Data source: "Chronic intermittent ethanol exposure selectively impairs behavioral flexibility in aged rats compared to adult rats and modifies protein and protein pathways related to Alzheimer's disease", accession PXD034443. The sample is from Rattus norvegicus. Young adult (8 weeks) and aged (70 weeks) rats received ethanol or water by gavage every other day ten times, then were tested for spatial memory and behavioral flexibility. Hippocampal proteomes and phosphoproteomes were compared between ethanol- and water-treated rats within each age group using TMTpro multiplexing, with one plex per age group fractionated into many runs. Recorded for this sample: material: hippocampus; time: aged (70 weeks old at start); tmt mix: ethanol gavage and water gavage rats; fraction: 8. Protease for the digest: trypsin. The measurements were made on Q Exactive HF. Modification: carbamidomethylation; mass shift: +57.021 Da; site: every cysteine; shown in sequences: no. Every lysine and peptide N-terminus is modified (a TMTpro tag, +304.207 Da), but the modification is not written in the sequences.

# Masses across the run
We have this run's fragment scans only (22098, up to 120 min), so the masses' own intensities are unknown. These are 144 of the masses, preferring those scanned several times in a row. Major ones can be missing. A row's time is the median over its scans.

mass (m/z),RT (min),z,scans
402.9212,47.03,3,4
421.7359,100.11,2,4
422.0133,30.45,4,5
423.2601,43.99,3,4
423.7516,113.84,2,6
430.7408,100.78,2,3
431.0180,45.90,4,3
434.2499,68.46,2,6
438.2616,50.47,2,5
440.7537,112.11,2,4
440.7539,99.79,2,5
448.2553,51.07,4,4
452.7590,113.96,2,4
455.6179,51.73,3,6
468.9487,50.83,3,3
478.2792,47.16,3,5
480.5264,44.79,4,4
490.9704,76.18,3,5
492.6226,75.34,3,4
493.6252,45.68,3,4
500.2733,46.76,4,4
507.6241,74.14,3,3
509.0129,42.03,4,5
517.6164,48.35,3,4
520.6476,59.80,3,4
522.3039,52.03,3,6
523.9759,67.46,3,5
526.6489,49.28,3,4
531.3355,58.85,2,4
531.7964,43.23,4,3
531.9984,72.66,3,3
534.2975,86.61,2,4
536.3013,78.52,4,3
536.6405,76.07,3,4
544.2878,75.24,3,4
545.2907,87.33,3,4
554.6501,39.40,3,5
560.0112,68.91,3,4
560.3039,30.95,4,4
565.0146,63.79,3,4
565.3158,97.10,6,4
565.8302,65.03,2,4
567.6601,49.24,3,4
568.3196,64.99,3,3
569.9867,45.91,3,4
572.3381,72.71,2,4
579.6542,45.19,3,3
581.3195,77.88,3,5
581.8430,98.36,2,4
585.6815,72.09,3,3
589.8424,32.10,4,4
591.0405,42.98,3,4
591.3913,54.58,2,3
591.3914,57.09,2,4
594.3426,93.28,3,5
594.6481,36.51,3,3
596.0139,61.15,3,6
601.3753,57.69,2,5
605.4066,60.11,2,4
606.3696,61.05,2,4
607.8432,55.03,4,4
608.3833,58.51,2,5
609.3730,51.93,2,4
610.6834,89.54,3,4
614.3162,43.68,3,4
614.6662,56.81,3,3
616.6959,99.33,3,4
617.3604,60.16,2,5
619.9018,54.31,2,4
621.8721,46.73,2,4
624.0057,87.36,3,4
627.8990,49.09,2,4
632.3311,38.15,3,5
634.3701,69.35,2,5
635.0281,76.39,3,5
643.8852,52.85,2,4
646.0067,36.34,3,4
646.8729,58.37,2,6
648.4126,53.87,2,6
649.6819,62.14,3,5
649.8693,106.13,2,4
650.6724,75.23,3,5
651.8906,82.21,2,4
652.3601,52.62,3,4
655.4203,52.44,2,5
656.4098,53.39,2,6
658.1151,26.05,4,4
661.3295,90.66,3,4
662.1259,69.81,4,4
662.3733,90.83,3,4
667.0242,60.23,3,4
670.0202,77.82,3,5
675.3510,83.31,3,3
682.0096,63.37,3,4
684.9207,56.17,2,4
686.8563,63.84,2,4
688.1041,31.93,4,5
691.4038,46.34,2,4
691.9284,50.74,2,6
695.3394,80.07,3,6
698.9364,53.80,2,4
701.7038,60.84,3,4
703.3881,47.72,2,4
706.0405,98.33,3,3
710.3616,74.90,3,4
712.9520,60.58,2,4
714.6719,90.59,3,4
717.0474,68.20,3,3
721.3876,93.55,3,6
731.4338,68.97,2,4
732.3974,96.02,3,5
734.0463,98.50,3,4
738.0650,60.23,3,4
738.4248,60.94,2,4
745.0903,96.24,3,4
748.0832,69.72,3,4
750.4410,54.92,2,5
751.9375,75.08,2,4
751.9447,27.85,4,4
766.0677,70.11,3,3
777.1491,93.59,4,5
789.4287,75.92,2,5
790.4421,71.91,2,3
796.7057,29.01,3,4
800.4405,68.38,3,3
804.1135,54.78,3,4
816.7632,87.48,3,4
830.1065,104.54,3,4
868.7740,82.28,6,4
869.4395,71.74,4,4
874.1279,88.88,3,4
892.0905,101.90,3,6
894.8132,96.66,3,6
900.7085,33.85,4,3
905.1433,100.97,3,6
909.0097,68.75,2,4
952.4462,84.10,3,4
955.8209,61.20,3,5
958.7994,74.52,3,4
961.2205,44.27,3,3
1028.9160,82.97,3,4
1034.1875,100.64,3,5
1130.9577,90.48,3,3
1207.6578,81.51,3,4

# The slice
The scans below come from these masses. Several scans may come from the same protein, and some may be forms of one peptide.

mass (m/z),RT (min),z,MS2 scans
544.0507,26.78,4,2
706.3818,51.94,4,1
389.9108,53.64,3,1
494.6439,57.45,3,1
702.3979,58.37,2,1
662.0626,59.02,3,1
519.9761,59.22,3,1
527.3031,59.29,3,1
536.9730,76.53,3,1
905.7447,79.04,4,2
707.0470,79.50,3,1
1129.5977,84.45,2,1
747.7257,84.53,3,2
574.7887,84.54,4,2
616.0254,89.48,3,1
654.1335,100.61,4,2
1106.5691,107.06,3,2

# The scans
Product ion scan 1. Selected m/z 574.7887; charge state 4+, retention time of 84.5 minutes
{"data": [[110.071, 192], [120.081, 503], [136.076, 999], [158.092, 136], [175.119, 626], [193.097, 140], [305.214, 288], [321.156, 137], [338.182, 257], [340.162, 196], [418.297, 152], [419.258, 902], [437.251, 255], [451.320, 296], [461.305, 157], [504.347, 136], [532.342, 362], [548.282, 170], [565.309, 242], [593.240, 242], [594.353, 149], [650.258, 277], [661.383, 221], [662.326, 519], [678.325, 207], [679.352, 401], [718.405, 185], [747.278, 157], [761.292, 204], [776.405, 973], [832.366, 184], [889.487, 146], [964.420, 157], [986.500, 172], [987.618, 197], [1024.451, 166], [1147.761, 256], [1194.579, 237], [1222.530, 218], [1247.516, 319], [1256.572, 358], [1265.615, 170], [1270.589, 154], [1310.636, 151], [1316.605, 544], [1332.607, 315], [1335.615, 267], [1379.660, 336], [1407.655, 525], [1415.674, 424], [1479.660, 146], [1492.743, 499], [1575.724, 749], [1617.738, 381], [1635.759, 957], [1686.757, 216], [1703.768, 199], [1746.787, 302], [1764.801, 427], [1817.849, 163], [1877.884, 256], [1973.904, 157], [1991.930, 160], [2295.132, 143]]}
Suggested sequence: no reliable match

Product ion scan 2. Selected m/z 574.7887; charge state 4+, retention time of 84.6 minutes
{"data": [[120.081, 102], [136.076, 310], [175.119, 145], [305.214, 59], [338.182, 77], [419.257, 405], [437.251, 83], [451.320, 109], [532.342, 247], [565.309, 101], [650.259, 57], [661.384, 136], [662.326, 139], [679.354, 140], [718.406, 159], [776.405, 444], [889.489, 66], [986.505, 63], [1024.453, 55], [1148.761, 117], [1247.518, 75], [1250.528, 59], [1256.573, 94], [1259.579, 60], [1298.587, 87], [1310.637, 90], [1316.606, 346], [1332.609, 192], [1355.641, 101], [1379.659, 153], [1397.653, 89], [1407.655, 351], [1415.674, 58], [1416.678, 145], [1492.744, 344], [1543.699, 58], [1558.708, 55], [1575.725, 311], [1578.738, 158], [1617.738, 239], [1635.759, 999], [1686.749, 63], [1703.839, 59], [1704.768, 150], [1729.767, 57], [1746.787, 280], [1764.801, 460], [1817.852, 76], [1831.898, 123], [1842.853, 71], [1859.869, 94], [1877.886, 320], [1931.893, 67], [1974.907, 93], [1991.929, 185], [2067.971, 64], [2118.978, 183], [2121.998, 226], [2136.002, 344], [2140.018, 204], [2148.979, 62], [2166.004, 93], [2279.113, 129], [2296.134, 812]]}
Suggested sequence: unassigned

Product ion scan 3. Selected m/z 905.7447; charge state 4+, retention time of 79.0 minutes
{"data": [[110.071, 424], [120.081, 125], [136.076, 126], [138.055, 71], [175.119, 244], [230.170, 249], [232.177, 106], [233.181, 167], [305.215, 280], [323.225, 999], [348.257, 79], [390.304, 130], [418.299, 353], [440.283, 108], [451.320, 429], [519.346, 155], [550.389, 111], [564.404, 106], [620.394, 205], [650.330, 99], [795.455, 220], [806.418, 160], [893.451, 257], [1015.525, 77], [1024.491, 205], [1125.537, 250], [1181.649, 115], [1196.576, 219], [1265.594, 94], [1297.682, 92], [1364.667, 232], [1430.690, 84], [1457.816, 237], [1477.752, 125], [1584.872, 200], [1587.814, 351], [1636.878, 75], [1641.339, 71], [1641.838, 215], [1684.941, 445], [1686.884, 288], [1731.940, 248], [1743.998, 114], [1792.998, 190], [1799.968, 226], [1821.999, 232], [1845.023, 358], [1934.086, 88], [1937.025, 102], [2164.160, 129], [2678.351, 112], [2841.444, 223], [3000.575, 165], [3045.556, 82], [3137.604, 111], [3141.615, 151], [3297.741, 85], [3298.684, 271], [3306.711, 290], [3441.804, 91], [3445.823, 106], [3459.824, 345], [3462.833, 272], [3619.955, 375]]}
Suggested sequence: no peptide assigned

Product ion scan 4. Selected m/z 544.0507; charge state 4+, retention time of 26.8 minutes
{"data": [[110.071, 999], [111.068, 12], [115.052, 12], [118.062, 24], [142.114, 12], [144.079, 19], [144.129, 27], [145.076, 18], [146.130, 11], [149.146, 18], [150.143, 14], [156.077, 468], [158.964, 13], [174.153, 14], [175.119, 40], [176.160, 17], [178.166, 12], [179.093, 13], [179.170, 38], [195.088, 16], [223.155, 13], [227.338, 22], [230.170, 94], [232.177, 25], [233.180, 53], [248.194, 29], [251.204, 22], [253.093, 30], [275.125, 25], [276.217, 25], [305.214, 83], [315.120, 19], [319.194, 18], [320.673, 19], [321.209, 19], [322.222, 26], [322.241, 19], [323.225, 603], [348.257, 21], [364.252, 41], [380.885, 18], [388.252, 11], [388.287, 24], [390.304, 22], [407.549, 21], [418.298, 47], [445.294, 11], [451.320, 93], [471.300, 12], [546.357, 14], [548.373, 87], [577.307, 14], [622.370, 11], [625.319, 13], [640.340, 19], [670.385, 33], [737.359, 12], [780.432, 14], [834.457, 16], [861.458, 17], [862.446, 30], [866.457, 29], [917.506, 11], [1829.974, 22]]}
Suggested sequence: none found

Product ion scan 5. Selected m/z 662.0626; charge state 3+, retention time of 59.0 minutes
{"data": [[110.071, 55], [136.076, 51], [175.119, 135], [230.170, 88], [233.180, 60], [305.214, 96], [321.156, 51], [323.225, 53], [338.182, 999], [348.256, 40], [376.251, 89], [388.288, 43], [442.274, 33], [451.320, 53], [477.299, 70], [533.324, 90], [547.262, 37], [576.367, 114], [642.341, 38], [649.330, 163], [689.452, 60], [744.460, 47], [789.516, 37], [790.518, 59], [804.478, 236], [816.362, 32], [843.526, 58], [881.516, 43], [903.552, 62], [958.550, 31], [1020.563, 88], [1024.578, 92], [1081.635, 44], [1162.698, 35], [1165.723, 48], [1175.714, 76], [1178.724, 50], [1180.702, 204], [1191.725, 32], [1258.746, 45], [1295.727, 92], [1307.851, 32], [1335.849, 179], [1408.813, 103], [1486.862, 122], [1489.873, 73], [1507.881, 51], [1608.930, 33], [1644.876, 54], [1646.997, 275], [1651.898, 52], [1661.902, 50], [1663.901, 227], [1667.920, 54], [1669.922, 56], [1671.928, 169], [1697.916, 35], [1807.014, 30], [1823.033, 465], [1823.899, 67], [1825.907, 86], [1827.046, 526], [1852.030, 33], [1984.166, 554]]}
Suggested sequence: ATVIDVKPVDYR (0.99)
Protein: Replication protein A subunit (Rpa1, Q7TP21)
Peaks accounted for: 175.119 [y1]; 338.182 [y2]; 649.330 [y5]; 1081.635 [y6]; 1180.702 [y7]; 1295.727 [y8]; 1408.813 [y9]; 1507.881 [y10]; 1608.930 [y11]; 376.251 [b1]; 477.299 [b2]; 576.367 [b3]; 689.452 [b4]; 804.478 [b5]; 903.552 [b6]; 1335.849 [b7]; 1646.997 [b10]; 321.156 [y2-NH3]; 1162.698 [y7-H2O]; 1489.873 [y10-H2O]; 348.256 [a1]; 1307.851 [a7]; 1984.166 [precursor]; 744.460 [internal DVKP]; 136.076 [immonium Y]; 305.214 [cleaved tag]

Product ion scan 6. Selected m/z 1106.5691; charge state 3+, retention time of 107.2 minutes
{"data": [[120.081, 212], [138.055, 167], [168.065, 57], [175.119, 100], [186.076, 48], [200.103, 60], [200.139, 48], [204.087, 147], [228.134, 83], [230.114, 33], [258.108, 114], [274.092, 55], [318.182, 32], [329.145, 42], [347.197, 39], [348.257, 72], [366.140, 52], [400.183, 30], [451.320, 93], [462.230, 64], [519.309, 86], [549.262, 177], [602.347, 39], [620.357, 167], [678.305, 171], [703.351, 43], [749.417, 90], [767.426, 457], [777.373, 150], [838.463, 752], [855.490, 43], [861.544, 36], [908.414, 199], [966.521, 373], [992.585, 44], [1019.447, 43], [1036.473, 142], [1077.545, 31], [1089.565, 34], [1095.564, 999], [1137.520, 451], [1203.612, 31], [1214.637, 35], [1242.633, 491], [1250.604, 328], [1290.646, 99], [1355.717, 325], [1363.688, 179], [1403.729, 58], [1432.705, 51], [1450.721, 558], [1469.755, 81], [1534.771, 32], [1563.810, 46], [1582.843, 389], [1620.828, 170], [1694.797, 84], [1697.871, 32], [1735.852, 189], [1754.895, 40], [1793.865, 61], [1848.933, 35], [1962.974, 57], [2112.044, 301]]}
Suggested sequence: DVTFAQEFINLDGISLLTQMVESGTER (0.99)
Protein: Engulfment and cell motility 1 (Elmo1, G8CYZ7)
Peaks accounted for: 175.119 [y1]; 462.230 [y4]; 549.262 [y5]; 678.305 [y6]; 777.373 [y7]; 908.414 [y8]; 1036.473 [y9]; 1137.520 [y10]; 1250.604 [y11]; 1363.688 [y12]; 1450.721 [y13]; 1563.810 [y14]; 1620.828 [y15]; 1735.852 [y16]; 1848.933 [y17]; 1962.974 [y18]; 519.309 [b2]; 620.357 [b3]; 767.426 [b4]; 838.463 [b5]; 966.521 [b6]; 1095.564 [b7]; 1242.633 [b8]; 1355.717 [b9]; 1469.755 [b10]; 1582.843 [b11]; 1697.871 [b12]; 1754.895 [b13]; 1019.447 [y9-NH3]; 1432.705 [y13-H2O]; 602.347 [b3-H2O]; 749.417 [b4-H2O]; 1077.545 [b7-H2O]; 1214.637 [a8]; 200.103 [internal AQ]; 200.139 [internal IN-CO]; 228.134 [internal IN]; 230.114 [internal TQ]; 258.108 [internal QE]; 329.145 [internal AQE]; 400.183 [internal NLDG]; 120.081 [immonium F]

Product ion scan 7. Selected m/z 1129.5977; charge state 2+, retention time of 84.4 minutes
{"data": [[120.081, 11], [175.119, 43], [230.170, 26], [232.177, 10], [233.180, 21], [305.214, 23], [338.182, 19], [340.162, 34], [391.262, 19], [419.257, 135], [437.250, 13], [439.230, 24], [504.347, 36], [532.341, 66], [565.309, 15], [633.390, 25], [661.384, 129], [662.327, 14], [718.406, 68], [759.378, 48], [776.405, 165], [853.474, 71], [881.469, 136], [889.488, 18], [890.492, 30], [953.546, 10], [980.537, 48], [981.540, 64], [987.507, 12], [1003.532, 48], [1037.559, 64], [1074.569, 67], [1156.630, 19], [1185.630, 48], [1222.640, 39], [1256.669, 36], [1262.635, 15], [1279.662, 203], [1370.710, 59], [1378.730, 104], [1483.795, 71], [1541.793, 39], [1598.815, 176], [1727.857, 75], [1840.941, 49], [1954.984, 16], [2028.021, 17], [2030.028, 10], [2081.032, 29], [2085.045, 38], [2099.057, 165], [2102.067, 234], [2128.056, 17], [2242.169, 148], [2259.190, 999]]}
Suggested sequence: NLEGYVGFANLPNQVYR (0.99)
Protein: Septin-7 (Septin7, Q9WVC0)
Peaks accounted for: 175.119 [y1]; 338.182 [y2]; 437.250 [y3]; 565.309 [y4]; 776.405 [y6]; 889.488 [y7]; 1003.532 [y8]; 1074.569 [y9]; 419.257 [b1]; 532.341 [b2]; 661.384 [b3]; 718.406 [b4]; 881.469 [b5]; 980.537 [b6]; 1037.559 [b7]; 662.327 [y5-NH3]; 759.378 [y6-NH3]; 391.262 [a1]; 504.347 [a2]; 633.390 [a3]; 853.474 [a5]; 340.162 [internal PNQ]; 439.230 [internal NLPN]; 120.081 [immonium F]; 305.214 [cleaved tag]

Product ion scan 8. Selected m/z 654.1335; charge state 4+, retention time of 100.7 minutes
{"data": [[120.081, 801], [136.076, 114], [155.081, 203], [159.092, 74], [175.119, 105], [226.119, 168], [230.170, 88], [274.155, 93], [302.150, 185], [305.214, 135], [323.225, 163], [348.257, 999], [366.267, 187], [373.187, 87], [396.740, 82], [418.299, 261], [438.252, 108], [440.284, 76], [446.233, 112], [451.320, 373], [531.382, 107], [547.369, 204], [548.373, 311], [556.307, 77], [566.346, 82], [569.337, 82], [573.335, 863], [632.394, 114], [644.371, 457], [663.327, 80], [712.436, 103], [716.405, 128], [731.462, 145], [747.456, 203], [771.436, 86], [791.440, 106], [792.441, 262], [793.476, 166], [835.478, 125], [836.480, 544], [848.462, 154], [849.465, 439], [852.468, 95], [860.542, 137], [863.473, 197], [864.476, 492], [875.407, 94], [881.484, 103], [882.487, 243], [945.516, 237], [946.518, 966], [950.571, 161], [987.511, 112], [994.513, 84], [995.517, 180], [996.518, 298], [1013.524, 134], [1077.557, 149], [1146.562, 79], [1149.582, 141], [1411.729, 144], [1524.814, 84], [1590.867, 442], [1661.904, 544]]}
Suggested sequence: LLDLENIQIPDAPPPIPK and a sodium ion in place of a proton (+21.982 Da), position not fixed by the fragments (0.30); alternatively LSSAPRLHEQRVQDIQK (0.05); alternatively none of these (0.65)
Protein: Engulfment and cell motility 1 (Elmo1, G8CYZ7), if the peptide is right
Fragments explained for the leading candidate: 451.320 [y1]; 548.373 [y2]; 418.299 [b1]; 531.382 [b2]; 1590.867 [b11]; 1661.904 [b12]; 305.214 [cleaved tag]

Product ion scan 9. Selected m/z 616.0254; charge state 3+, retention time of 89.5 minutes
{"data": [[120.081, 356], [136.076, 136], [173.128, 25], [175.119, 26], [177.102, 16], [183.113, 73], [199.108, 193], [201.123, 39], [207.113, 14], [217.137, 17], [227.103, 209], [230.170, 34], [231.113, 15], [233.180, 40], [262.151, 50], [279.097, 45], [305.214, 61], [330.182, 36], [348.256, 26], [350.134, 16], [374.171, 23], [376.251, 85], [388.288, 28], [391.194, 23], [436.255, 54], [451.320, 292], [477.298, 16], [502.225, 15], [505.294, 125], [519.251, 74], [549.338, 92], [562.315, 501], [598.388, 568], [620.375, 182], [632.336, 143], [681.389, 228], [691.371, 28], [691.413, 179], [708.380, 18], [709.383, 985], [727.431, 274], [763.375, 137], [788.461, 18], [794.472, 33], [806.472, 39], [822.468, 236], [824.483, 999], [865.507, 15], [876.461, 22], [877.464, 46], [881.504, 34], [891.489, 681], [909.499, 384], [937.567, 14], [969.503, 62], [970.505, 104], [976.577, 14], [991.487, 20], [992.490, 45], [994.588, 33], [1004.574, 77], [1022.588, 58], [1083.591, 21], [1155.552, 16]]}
Suggested sequence: AEGFISLPEFK (0.99)
Protein: Connector enhancer of kinase suppressor of ras 2 (Cnksr2, Q9Z1T4)
Peaks accounted for: 451.320 [y1]; 598.388 [y2]; 727.431 [y3]; 824.483 [y4]; 937.567 [y5]; 376.251 [b1]; 505.294 [b2]; 562.315 [b3]; 709.383 [b4]; 822.468 [b5]; 909.499 [b6]; 1022.588 [b7]; 806.472 [y4-H2O]; 691.371 [b4-H2O]; 891.489 [b6-H2O]; 1004.574 [b7-H2O]; 348.256 [a1]; 477.298 [a2]; 681.389 [a4]; 794.472 [a5]; 881.504 [a6]; 994.588 [a7]; 173.128 [internal IS-CO]; 183.113 [internal IS-H2O]; 199.108 [internal PE-CO]; 201.123 [internal IS]; 227.103 [internal PE]; 374.171 [internal PEF]; 120.081 [immonium F]; 305.214 [cleaved tag]
Likely interfering peptide: MLAAYDLMIQESR (3+), giving 175.119 [y1]; 262.151 [y2]; 391.194 [y3]; 519.251 [y4]; 549.338 [b2]; 620.375 [b3]; 632.336 [y5]; 691.413 [b4]; 763.375 [y6]; 876.461 [y7]; 969.503 [b6]; 991.487 [y8]

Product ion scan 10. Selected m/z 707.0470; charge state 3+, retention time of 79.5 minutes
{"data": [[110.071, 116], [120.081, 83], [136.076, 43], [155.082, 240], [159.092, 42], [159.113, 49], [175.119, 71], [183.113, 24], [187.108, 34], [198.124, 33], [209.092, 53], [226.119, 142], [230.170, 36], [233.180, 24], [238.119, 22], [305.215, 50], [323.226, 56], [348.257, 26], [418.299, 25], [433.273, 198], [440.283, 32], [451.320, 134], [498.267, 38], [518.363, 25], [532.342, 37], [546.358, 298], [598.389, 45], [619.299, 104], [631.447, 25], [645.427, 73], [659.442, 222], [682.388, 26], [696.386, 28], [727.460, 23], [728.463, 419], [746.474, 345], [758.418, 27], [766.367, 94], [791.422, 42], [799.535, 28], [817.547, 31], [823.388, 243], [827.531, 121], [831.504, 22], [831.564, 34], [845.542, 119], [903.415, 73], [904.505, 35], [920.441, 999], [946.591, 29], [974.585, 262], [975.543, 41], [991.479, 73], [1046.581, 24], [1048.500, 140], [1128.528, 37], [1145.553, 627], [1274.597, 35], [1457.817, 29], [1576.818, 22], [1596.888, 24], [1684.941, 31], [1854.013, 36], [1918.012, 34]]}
Suggested sequence: QLLSVEPGAPGFGNCLR (0.99)
Protein: Beta-1,4 N-acetylgalactosaminyltransferase 1 (B4galnt1, Q10468)
Peaks accounted for: 175.119 [y1]; 619.299 [y5]; 766.367 [y6]; 823.388 [y7]; 920.441 [y8]; 991.479 [y9]; 1048.500 [y10]; 1145.553 [y11]; 1274.597 [y12]; 433.273 [b1]; 546.358 [b2]; 659.442 [b3]; 746.474 [b4]; 845.542 [b5]; 974.585 [b6]; 903.415 [y8-NH3]; 1128.528 [y11-NH3]; 728.463 [b4-H2O]; 827.531 [b5-H2O]; 518.363 [a2]; 631.447 [a3]; 817.547 [a5]; 946.591 [a6]; 155.082 [internal PG]; 159.113 [internal SV-CO]; 187.108 [internal SV]; 226.119 [internal PGA]; 120.081 [immonium F]; 305.215 [cleaved tag]

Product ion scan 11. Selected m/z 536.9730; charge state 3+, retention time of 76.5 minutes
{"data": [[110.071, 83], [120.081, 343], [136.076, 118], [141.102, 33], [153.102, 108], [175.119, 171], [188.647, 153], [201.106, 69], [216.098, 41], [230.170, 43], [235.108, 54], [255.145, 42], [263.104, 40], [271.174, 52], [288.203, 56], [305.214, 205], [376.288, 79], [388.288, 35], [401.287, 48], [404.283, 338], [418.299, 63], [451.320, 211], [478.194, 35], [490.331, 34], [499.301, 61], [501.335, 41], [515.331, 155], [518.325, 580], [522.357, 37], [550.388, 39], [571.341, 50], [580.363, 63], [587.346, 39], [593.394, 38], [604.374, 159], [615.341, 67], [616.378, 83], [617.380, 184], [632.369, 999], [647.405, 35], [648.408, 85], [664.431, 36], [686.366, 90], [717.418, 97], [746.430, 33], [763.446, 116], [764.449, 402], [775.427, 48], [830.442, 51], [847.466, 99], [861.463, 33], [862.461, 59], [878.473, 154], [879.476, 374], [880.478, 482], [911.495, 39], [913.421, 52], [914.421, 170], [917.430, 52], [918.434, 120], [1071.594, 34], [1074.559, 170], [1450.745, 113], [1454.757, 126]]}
Suggested sequence: VNNVDFTNIIR (0.99)
Protein: Tight junction protein ZO-1 (Tjp1, A0A0G2K2P5)
Peaks accounted for: 175.119 [y1]; 288.203 [y2]; 401.287 [y3]; 515.331 [y4]; 616.378 [y5]; 763.446 [y6]; 878.473 [y7]; 404.283 [b1]; 518.325 [b2]; 632.369 [b3]; 271.174 [y2-NH3]; 1074.559 [y9-NH3]; 615.341 [b3-NH3]; 376.288 [a1]; 490.331 [a2]; 604.374 [a3]; 216.098 [internal TN]; 235.108 [internal DF-CO]; 263.104 [internal DF]; 478.194 [internal DFTN]; 120.081 [immonium F]; 305.214 [cleaved tag]

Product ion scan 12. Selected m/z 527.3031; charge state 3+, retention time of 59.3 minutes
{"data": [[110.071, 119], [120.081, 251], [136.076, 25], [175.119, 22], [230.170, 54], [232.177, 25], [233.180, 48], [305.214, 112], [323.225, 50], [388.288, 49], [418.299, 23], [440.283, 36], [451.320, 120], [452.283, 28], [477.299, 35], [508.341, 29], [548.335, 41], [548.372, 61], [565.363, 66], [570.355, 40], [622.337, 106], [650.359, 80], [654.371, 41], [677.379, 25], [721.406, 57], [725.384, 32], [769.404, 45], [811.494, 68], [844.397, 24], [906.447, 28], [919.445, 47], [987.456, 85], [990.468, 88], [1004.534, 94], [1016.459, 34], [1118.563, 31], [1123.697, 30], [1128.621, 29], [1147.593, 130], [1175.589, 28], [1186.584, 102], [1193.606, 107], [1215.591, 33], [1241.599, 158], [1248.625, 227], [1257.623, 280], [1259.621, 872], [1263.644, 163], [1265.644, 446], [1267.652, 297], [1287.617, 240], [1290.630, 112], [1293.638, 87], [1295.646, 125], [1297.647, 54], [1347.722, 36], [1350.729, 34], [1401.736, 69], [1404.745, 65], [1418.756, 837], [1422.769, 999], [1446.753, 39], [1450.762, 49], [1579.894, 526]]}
Suggested sequence: no reliable match

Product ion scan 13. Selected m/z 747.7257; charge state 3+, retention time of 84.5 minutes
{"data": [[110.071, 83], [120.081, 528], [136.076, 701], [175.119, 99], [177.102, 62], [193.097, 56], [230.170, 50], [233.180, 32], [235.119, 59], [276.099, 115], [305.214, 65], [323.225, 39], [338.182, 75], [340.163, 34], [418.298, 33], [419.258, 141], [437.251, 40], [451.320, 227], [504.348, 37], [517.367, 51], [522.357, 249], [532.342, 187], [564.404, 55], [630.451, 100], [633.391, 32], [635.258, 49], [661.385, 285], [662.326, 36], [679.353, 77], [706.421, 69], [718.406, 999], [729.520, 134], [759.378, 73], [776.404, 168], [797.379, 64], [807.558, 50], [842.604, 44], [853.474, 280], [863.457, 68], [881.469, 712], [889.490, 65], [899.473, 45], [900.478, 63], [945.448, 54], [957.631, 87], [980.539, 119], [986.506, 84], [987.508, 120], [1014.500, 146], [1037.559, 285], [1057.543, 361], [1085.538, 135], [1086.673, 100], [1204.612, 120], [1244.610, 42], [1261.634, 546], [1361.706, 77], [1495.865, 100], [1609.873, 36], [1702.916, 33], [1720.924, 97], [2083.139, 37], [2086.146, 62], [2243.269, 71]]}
Relative to scan 7, the neutral mass is about 17.03 Da lighter. The peaks in common include scan 7's b5, b6, b7, y1, y2, y3, y6 and y7. Shifted by that mass: that scan's y8 to 986.506, y9 to 1057.543.
Suggested sequence: NLEGYVGFAN[Ammonia-loss]LPNQVYR (0.75); alternatively none of these (0.25)
Protein: Septin-7 (Septin7, Q9WVC0), if the peptide is right
Peaks accounted for: 175.119 [y1]; 338.182 [y2]; 437.251 [y3]; 679.353 [y5]; 776.404 [y6]; 889.490 [y7]; 986.506 [y8]; 1057.543 [y9]; 1204.612 [y10]; 1261.634 [y11]; 419.258 [b1]; 532.342 [b2]; 661.385 [b3]; 718.406 [b4]; 881.469 [b5]; 980.539 [b6]; 1037.559 [b7]; 662.326 [y5-NH3]; 759.378 [y6-NH3]; 1244.610 [y11-NH3]; 863.457 [b5-H2O]; 504.348 [a2]; 633.391 [a3]; 853.474 [a5]; 340.163 [internal PNQ]; 120.081 [immonium F]; 136.076 [immonium Y]; 305.214 [cleaved tag]

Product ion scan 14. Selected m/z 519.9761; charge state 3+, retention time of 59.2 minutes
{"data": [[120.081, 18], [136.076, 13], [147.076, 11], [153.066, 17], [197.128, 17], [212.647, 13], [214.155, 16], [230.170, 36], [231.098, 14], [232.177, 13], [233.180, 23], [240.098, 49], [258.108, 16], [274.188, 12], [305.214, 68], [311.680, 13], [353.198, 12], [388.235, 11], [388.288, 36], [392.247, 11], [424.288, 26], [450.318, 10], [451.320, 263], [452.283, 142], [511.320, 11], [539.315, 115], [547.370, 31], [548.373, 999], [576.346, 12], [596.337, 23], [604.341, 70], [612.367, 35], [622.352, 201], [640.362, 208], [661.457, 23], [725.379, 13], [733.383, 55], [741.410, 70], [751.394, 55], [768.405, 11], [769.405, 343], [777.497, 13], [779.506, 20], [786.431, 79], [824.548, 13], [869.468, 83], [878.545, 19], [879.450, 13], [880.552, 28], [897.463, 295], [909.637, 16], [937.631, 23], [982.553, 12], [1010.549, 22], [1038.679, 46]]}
Suggested sequence: FSTEQLPK (0.99)
Protein: Transcription factor A, mitochondrial (Tfam, Q91ZW1)
Peaks accounted for: 451.320 [y1]; 548.373 [y2]; 661.457 [y3]; 452.283 [b1]; 539.315 [b2]; 640.362 [b3]; 769.405 [b4]; 897.463 [b5]; 1010.549 [b6]; 622.352 [b3-H2O]; 751.394 [b4-H2O]; 879.450 [b5-H2O]; 424.288 [a1]; 511.320 [a2]; 612.367 [a3]; 741.410 [a4]; 869.468 [a5]; 982.553 [a6]; 231.098 [internal TE]; 240.098 [internal EQ-H2O]; 258.108 [internal EQ]; 120.081 [immonium F]; 305.214 [cleaved tag]

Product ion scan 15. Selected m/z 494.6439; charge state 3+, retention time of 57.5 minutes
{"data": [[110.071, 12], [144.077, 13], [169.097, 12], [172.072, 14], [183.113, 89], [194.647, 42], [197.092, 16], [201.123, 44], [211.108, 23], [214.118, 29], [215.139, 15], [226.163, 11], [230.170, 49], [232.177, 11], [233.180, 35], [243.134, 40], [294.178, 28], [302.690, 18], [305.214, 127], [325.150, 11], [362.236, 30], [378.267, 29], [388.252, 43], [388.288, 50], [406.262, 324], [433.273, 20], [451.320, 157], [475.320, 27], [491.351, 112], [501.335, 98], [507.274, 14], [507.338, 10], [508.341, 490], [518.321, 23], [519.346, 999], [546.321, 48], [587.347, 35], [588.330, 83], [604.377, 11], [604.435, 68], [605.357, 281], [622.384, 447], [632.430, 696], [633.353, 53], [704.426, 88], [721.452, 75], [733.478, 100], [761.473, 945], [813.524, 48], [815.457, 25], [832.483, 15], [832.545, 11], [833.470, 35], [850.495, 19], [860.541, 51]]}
Suggested sequence: TIIEVNGK (0.99)
Protein: Septin-7 (Septin7, Q9WVC0)
Peaks accounted for: 451.320 [y1]; 226.163 [y1^2+]; 508.341 [y2]; 622.384 [y3]; 721.452 [y4]; 850.495 [y5]; 406.262 [b1]; 519.346 [b2]; 632.430 [b3]; 761.473 [b4]; 860.541 [b5]; 604.377 [y3-H2O]; 605.357 [y3-NH3]; 704.426 [y4-NH3]; 832.483 [y5-H2O]; 833.470 [y5-NH3]; 501.335 [b2-H2O]; 378.267 [a1]; 491.351 [a2]; 604.435 [a3]; 733.478 [a4]; 832.545 [a5]; 144.077 [internal NG-CO]; 172.072 [internal NG]; 214.118 [internal VN]; 215.139 [internal IE-CO]; 243.134 [internal IE]; 305.214 [cleaved tag]

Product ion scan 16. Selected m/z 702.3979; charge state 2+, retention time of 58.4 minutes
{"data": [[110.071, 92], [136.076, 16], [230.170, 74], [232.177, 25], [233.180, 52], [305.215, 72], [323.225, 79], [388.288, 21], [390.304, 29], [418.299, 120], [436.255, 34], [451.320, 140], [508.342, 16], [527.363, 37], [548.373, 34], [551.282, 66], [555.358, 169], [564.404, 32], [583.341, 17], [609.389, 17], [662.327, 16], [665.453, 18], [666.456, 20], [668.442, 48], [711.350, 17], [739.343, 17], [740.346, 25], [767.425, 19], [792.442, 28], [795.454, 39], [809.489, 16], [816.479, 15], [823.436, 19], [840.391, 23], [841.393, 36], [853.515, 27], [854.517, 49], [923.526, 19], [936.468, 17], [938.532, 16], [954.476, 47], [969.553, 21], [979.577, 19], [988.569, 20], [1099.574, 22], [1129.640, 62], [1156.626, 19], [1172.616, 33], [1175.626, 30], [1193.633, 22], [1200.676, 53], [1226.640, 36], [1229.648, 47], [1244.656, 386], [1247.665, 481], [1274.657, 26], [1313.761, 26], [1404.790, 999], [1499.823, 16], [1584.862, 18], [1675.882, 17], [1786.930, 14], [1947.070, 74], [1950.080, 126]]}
Suggested sequence: MDGMTIK (0.80); alternatively MDMGTIK (0.10)
Protein: Spliceosome associated factor 3, U4/U6 recycling protein (Sart3, D3ZAS8), if the peptide is right
Fragments explained for the leading candidate: 451.320 [y1]; 564.404 [y2]; 665.453 [y3]; 853.515 [y5]; 436.255 [b1]; 551.282 [b2]; 739.343 [b4]; 840.391 [b5]; 711.350 [a4]; 305.215 [cleaved tag]

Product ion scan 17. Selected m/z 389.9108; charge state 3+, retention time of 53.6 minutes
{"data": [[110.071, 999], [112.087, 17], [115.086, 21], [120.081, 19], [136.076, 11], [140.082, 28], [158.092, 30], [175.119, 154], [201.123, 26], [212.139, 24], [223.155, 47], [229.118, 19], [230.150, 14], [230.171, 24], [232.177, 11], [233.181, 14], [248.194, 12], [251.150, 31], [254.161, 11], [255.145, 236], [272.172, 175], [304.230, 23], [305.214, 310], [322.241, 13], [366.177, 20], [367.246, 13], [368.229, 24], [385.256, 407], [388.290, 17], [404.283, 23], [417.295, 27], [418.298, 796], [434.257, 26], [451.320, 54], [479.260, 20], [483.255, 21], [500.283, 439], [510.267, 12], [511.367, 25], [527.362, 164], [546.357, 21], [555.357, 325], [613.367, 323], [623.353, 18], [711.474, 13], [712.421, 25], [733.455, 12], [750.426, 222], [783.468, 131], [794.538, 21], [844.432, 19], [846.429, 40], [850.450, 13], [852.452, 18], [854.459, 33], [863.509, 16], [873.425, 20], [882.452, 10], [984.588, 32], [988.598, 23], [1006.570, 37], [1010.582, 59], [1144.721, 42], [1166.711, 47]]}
Suggested sequence: LHIDIPR (0.50); alternatively IHIDIPR (0.50)
Protein: Cell adhesion molecule DSCAML1 (Dscaml1, D3ZPL7)
Fragments explained for the leading candidate: 175.119 [y1]; 272.172 [y2]; 385.256 [y3]; 500.283 [y4]; 613.367 [y5]; 750.426 [y6]; 418.298 [b1]; 555.357 [b2]; 783.468 [b4]; 158.092 [y1-NH3]; 254.161 [y2-H2O]; 255.145 [y2-NH3]; 367.246 [y3-H2O]; 368.229 [y3-NH3]; 483.255 [y4-NH3]; 527.362 [a2]; 201.123 [internal ID-CO]; 223.155 [internal HI-CO]; 229.118 [internal ID]; 251.150 [internal HI]; 366.177 [internal HID]; 479.260 [internal HIDI]; 110.071 [immonium H]; 112.087 [immonium R-NH3]; 305.214 [cleaved tag]

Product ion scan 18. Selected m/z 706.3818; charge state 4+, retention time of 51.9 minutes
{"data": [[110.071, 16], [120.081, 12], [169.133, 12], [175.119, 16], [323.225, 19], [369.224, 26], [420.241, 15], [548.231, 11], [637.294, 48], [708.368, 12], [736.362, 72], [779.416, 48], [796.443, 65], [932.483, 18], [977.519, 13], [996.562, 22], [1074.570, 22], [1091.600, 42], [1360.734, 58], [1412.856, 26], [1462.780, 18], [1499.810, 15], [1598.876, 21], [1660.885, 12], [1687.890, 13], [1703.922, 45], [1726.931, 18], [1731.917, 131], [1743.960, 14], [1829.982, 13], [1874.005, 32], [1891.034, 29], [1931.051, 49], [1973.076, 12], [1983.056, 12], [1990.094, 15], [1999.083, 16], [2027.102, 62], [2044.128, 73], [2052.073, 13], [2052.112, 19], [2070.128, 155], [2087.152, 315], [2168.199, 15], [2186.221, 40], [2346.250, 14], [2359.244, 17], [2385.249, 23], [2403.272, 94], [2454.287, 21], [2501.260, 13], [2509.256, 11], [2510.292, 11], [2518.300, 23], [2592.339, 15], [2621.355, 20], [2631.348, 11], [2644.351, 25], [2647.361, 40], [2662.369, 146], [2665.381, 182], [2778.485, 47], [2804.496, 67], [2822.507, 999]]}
Suggested sequence: DGCVPVFQVRPTAPPTPSSRPPR (0.99)
Protein: XK-related protein 4 (Xkr4, Q5GH59)
Peaks accounted for: 175.119 [y1]; 369.224 [y3]; 796.443 [y7]; 1091.600 [y10]; 1360.734 [y13]; 1743.960 [y16]; 1891.034 [y17]; 1990.094 [y18]; 2087.152 [y19]; 2186.221 [y20]; 2346.250 [y21]; 2403.272 [y22]; 420.241 [b1]; 637.294 [b3]; 736.362 [b4]; 932.483 [b6]; 1462.780 [b10]; 1660.885 [b12]; 1731.917 [b13]; 2454.287 [b20]; 779.416 [y7-NH3]; 977.519 [y9-NH3]; 1074.570 [y10-NH3]; 1499.810 [y14-NH3]; 1598.876 [y15-NH3]; 1726.931 [y16-NH3]; 1874.005 [y17-NH3]; 1973.076 [y18-NH3]; 2070.128 [y19-NH3]; 2168.199 [y20-H2O]; 2385.249 [y22-H2O]; 2631.348 [b22-NH3]; 708.368 [a4]; 1703.922 [a13]; 2822.507 [precursor]; 120.081 [immonium F]

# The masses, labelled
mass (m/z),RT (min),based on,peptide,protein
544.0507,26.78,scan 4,not assigned,-
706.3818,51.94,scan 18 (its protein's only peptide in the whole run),DGCVPVFQVRPTAPPTPSSRPPR,Xkr4 (rests on one peptide)
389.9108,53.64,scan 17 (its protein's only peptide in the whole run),LHIDIPR (I or L uncertain),Dscaml1 (rests on one peptide)
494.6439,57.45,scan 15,TIIEVNGK,Septin7
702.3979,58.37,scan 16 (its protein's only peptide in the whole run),MDGMTIK (uncertain),"Sart3, if the peptide is right (rests on one peptide)"
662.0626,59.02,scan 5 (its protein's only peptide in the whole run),ATVIDVKPVDYR,Rpa1 (rests on one peptide)
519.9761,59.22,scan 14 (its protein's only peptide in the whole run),FSTEQLPK,Tfam (rests on one peptide)
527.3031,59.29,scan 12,not assigned,-
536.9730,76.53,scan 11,VNNVDFTNIIR,Tjp1
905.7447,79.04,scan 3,not assigned,-
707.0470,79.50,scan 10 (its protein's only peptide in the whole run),QLLSVEPGAPGFGNCLR,B4galnt1 (rests on one peptide)
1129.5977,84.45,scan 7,NLEGYVGFANLPNQVYR,Septin7
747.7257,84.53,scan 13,NLEGYVGFAN[Ammonia-loss]LPNQVYR (uncertain),"Septin7, if the peptide is right"
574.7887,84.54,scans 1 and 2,not assigned,-
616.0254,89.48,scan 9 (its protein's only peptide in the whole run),AEGFISLPEFK,Cnksr2 (rests on one peptide)
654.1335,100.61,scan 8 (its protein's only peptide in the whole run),LLDLENIQIPDAPPPIPK with a sodium ion in place of a proton (+21.982 Da) (unlocalised) (only a guess),"Elmo1, if the peptide is right (rests on one peptide)"
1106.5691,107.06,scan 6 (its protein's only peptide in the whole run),DVTFAQEFINLDGISLLTQMVESGTER,Elmo1 (rests on one peptide)

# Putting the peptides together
- Scans 7 and 15: 2 peptides of Septin-7 (Septin7, Q9WVC0). These scans cover residues 25-41 and 252-259 of its 436 residues. Scan 13 may belong here too.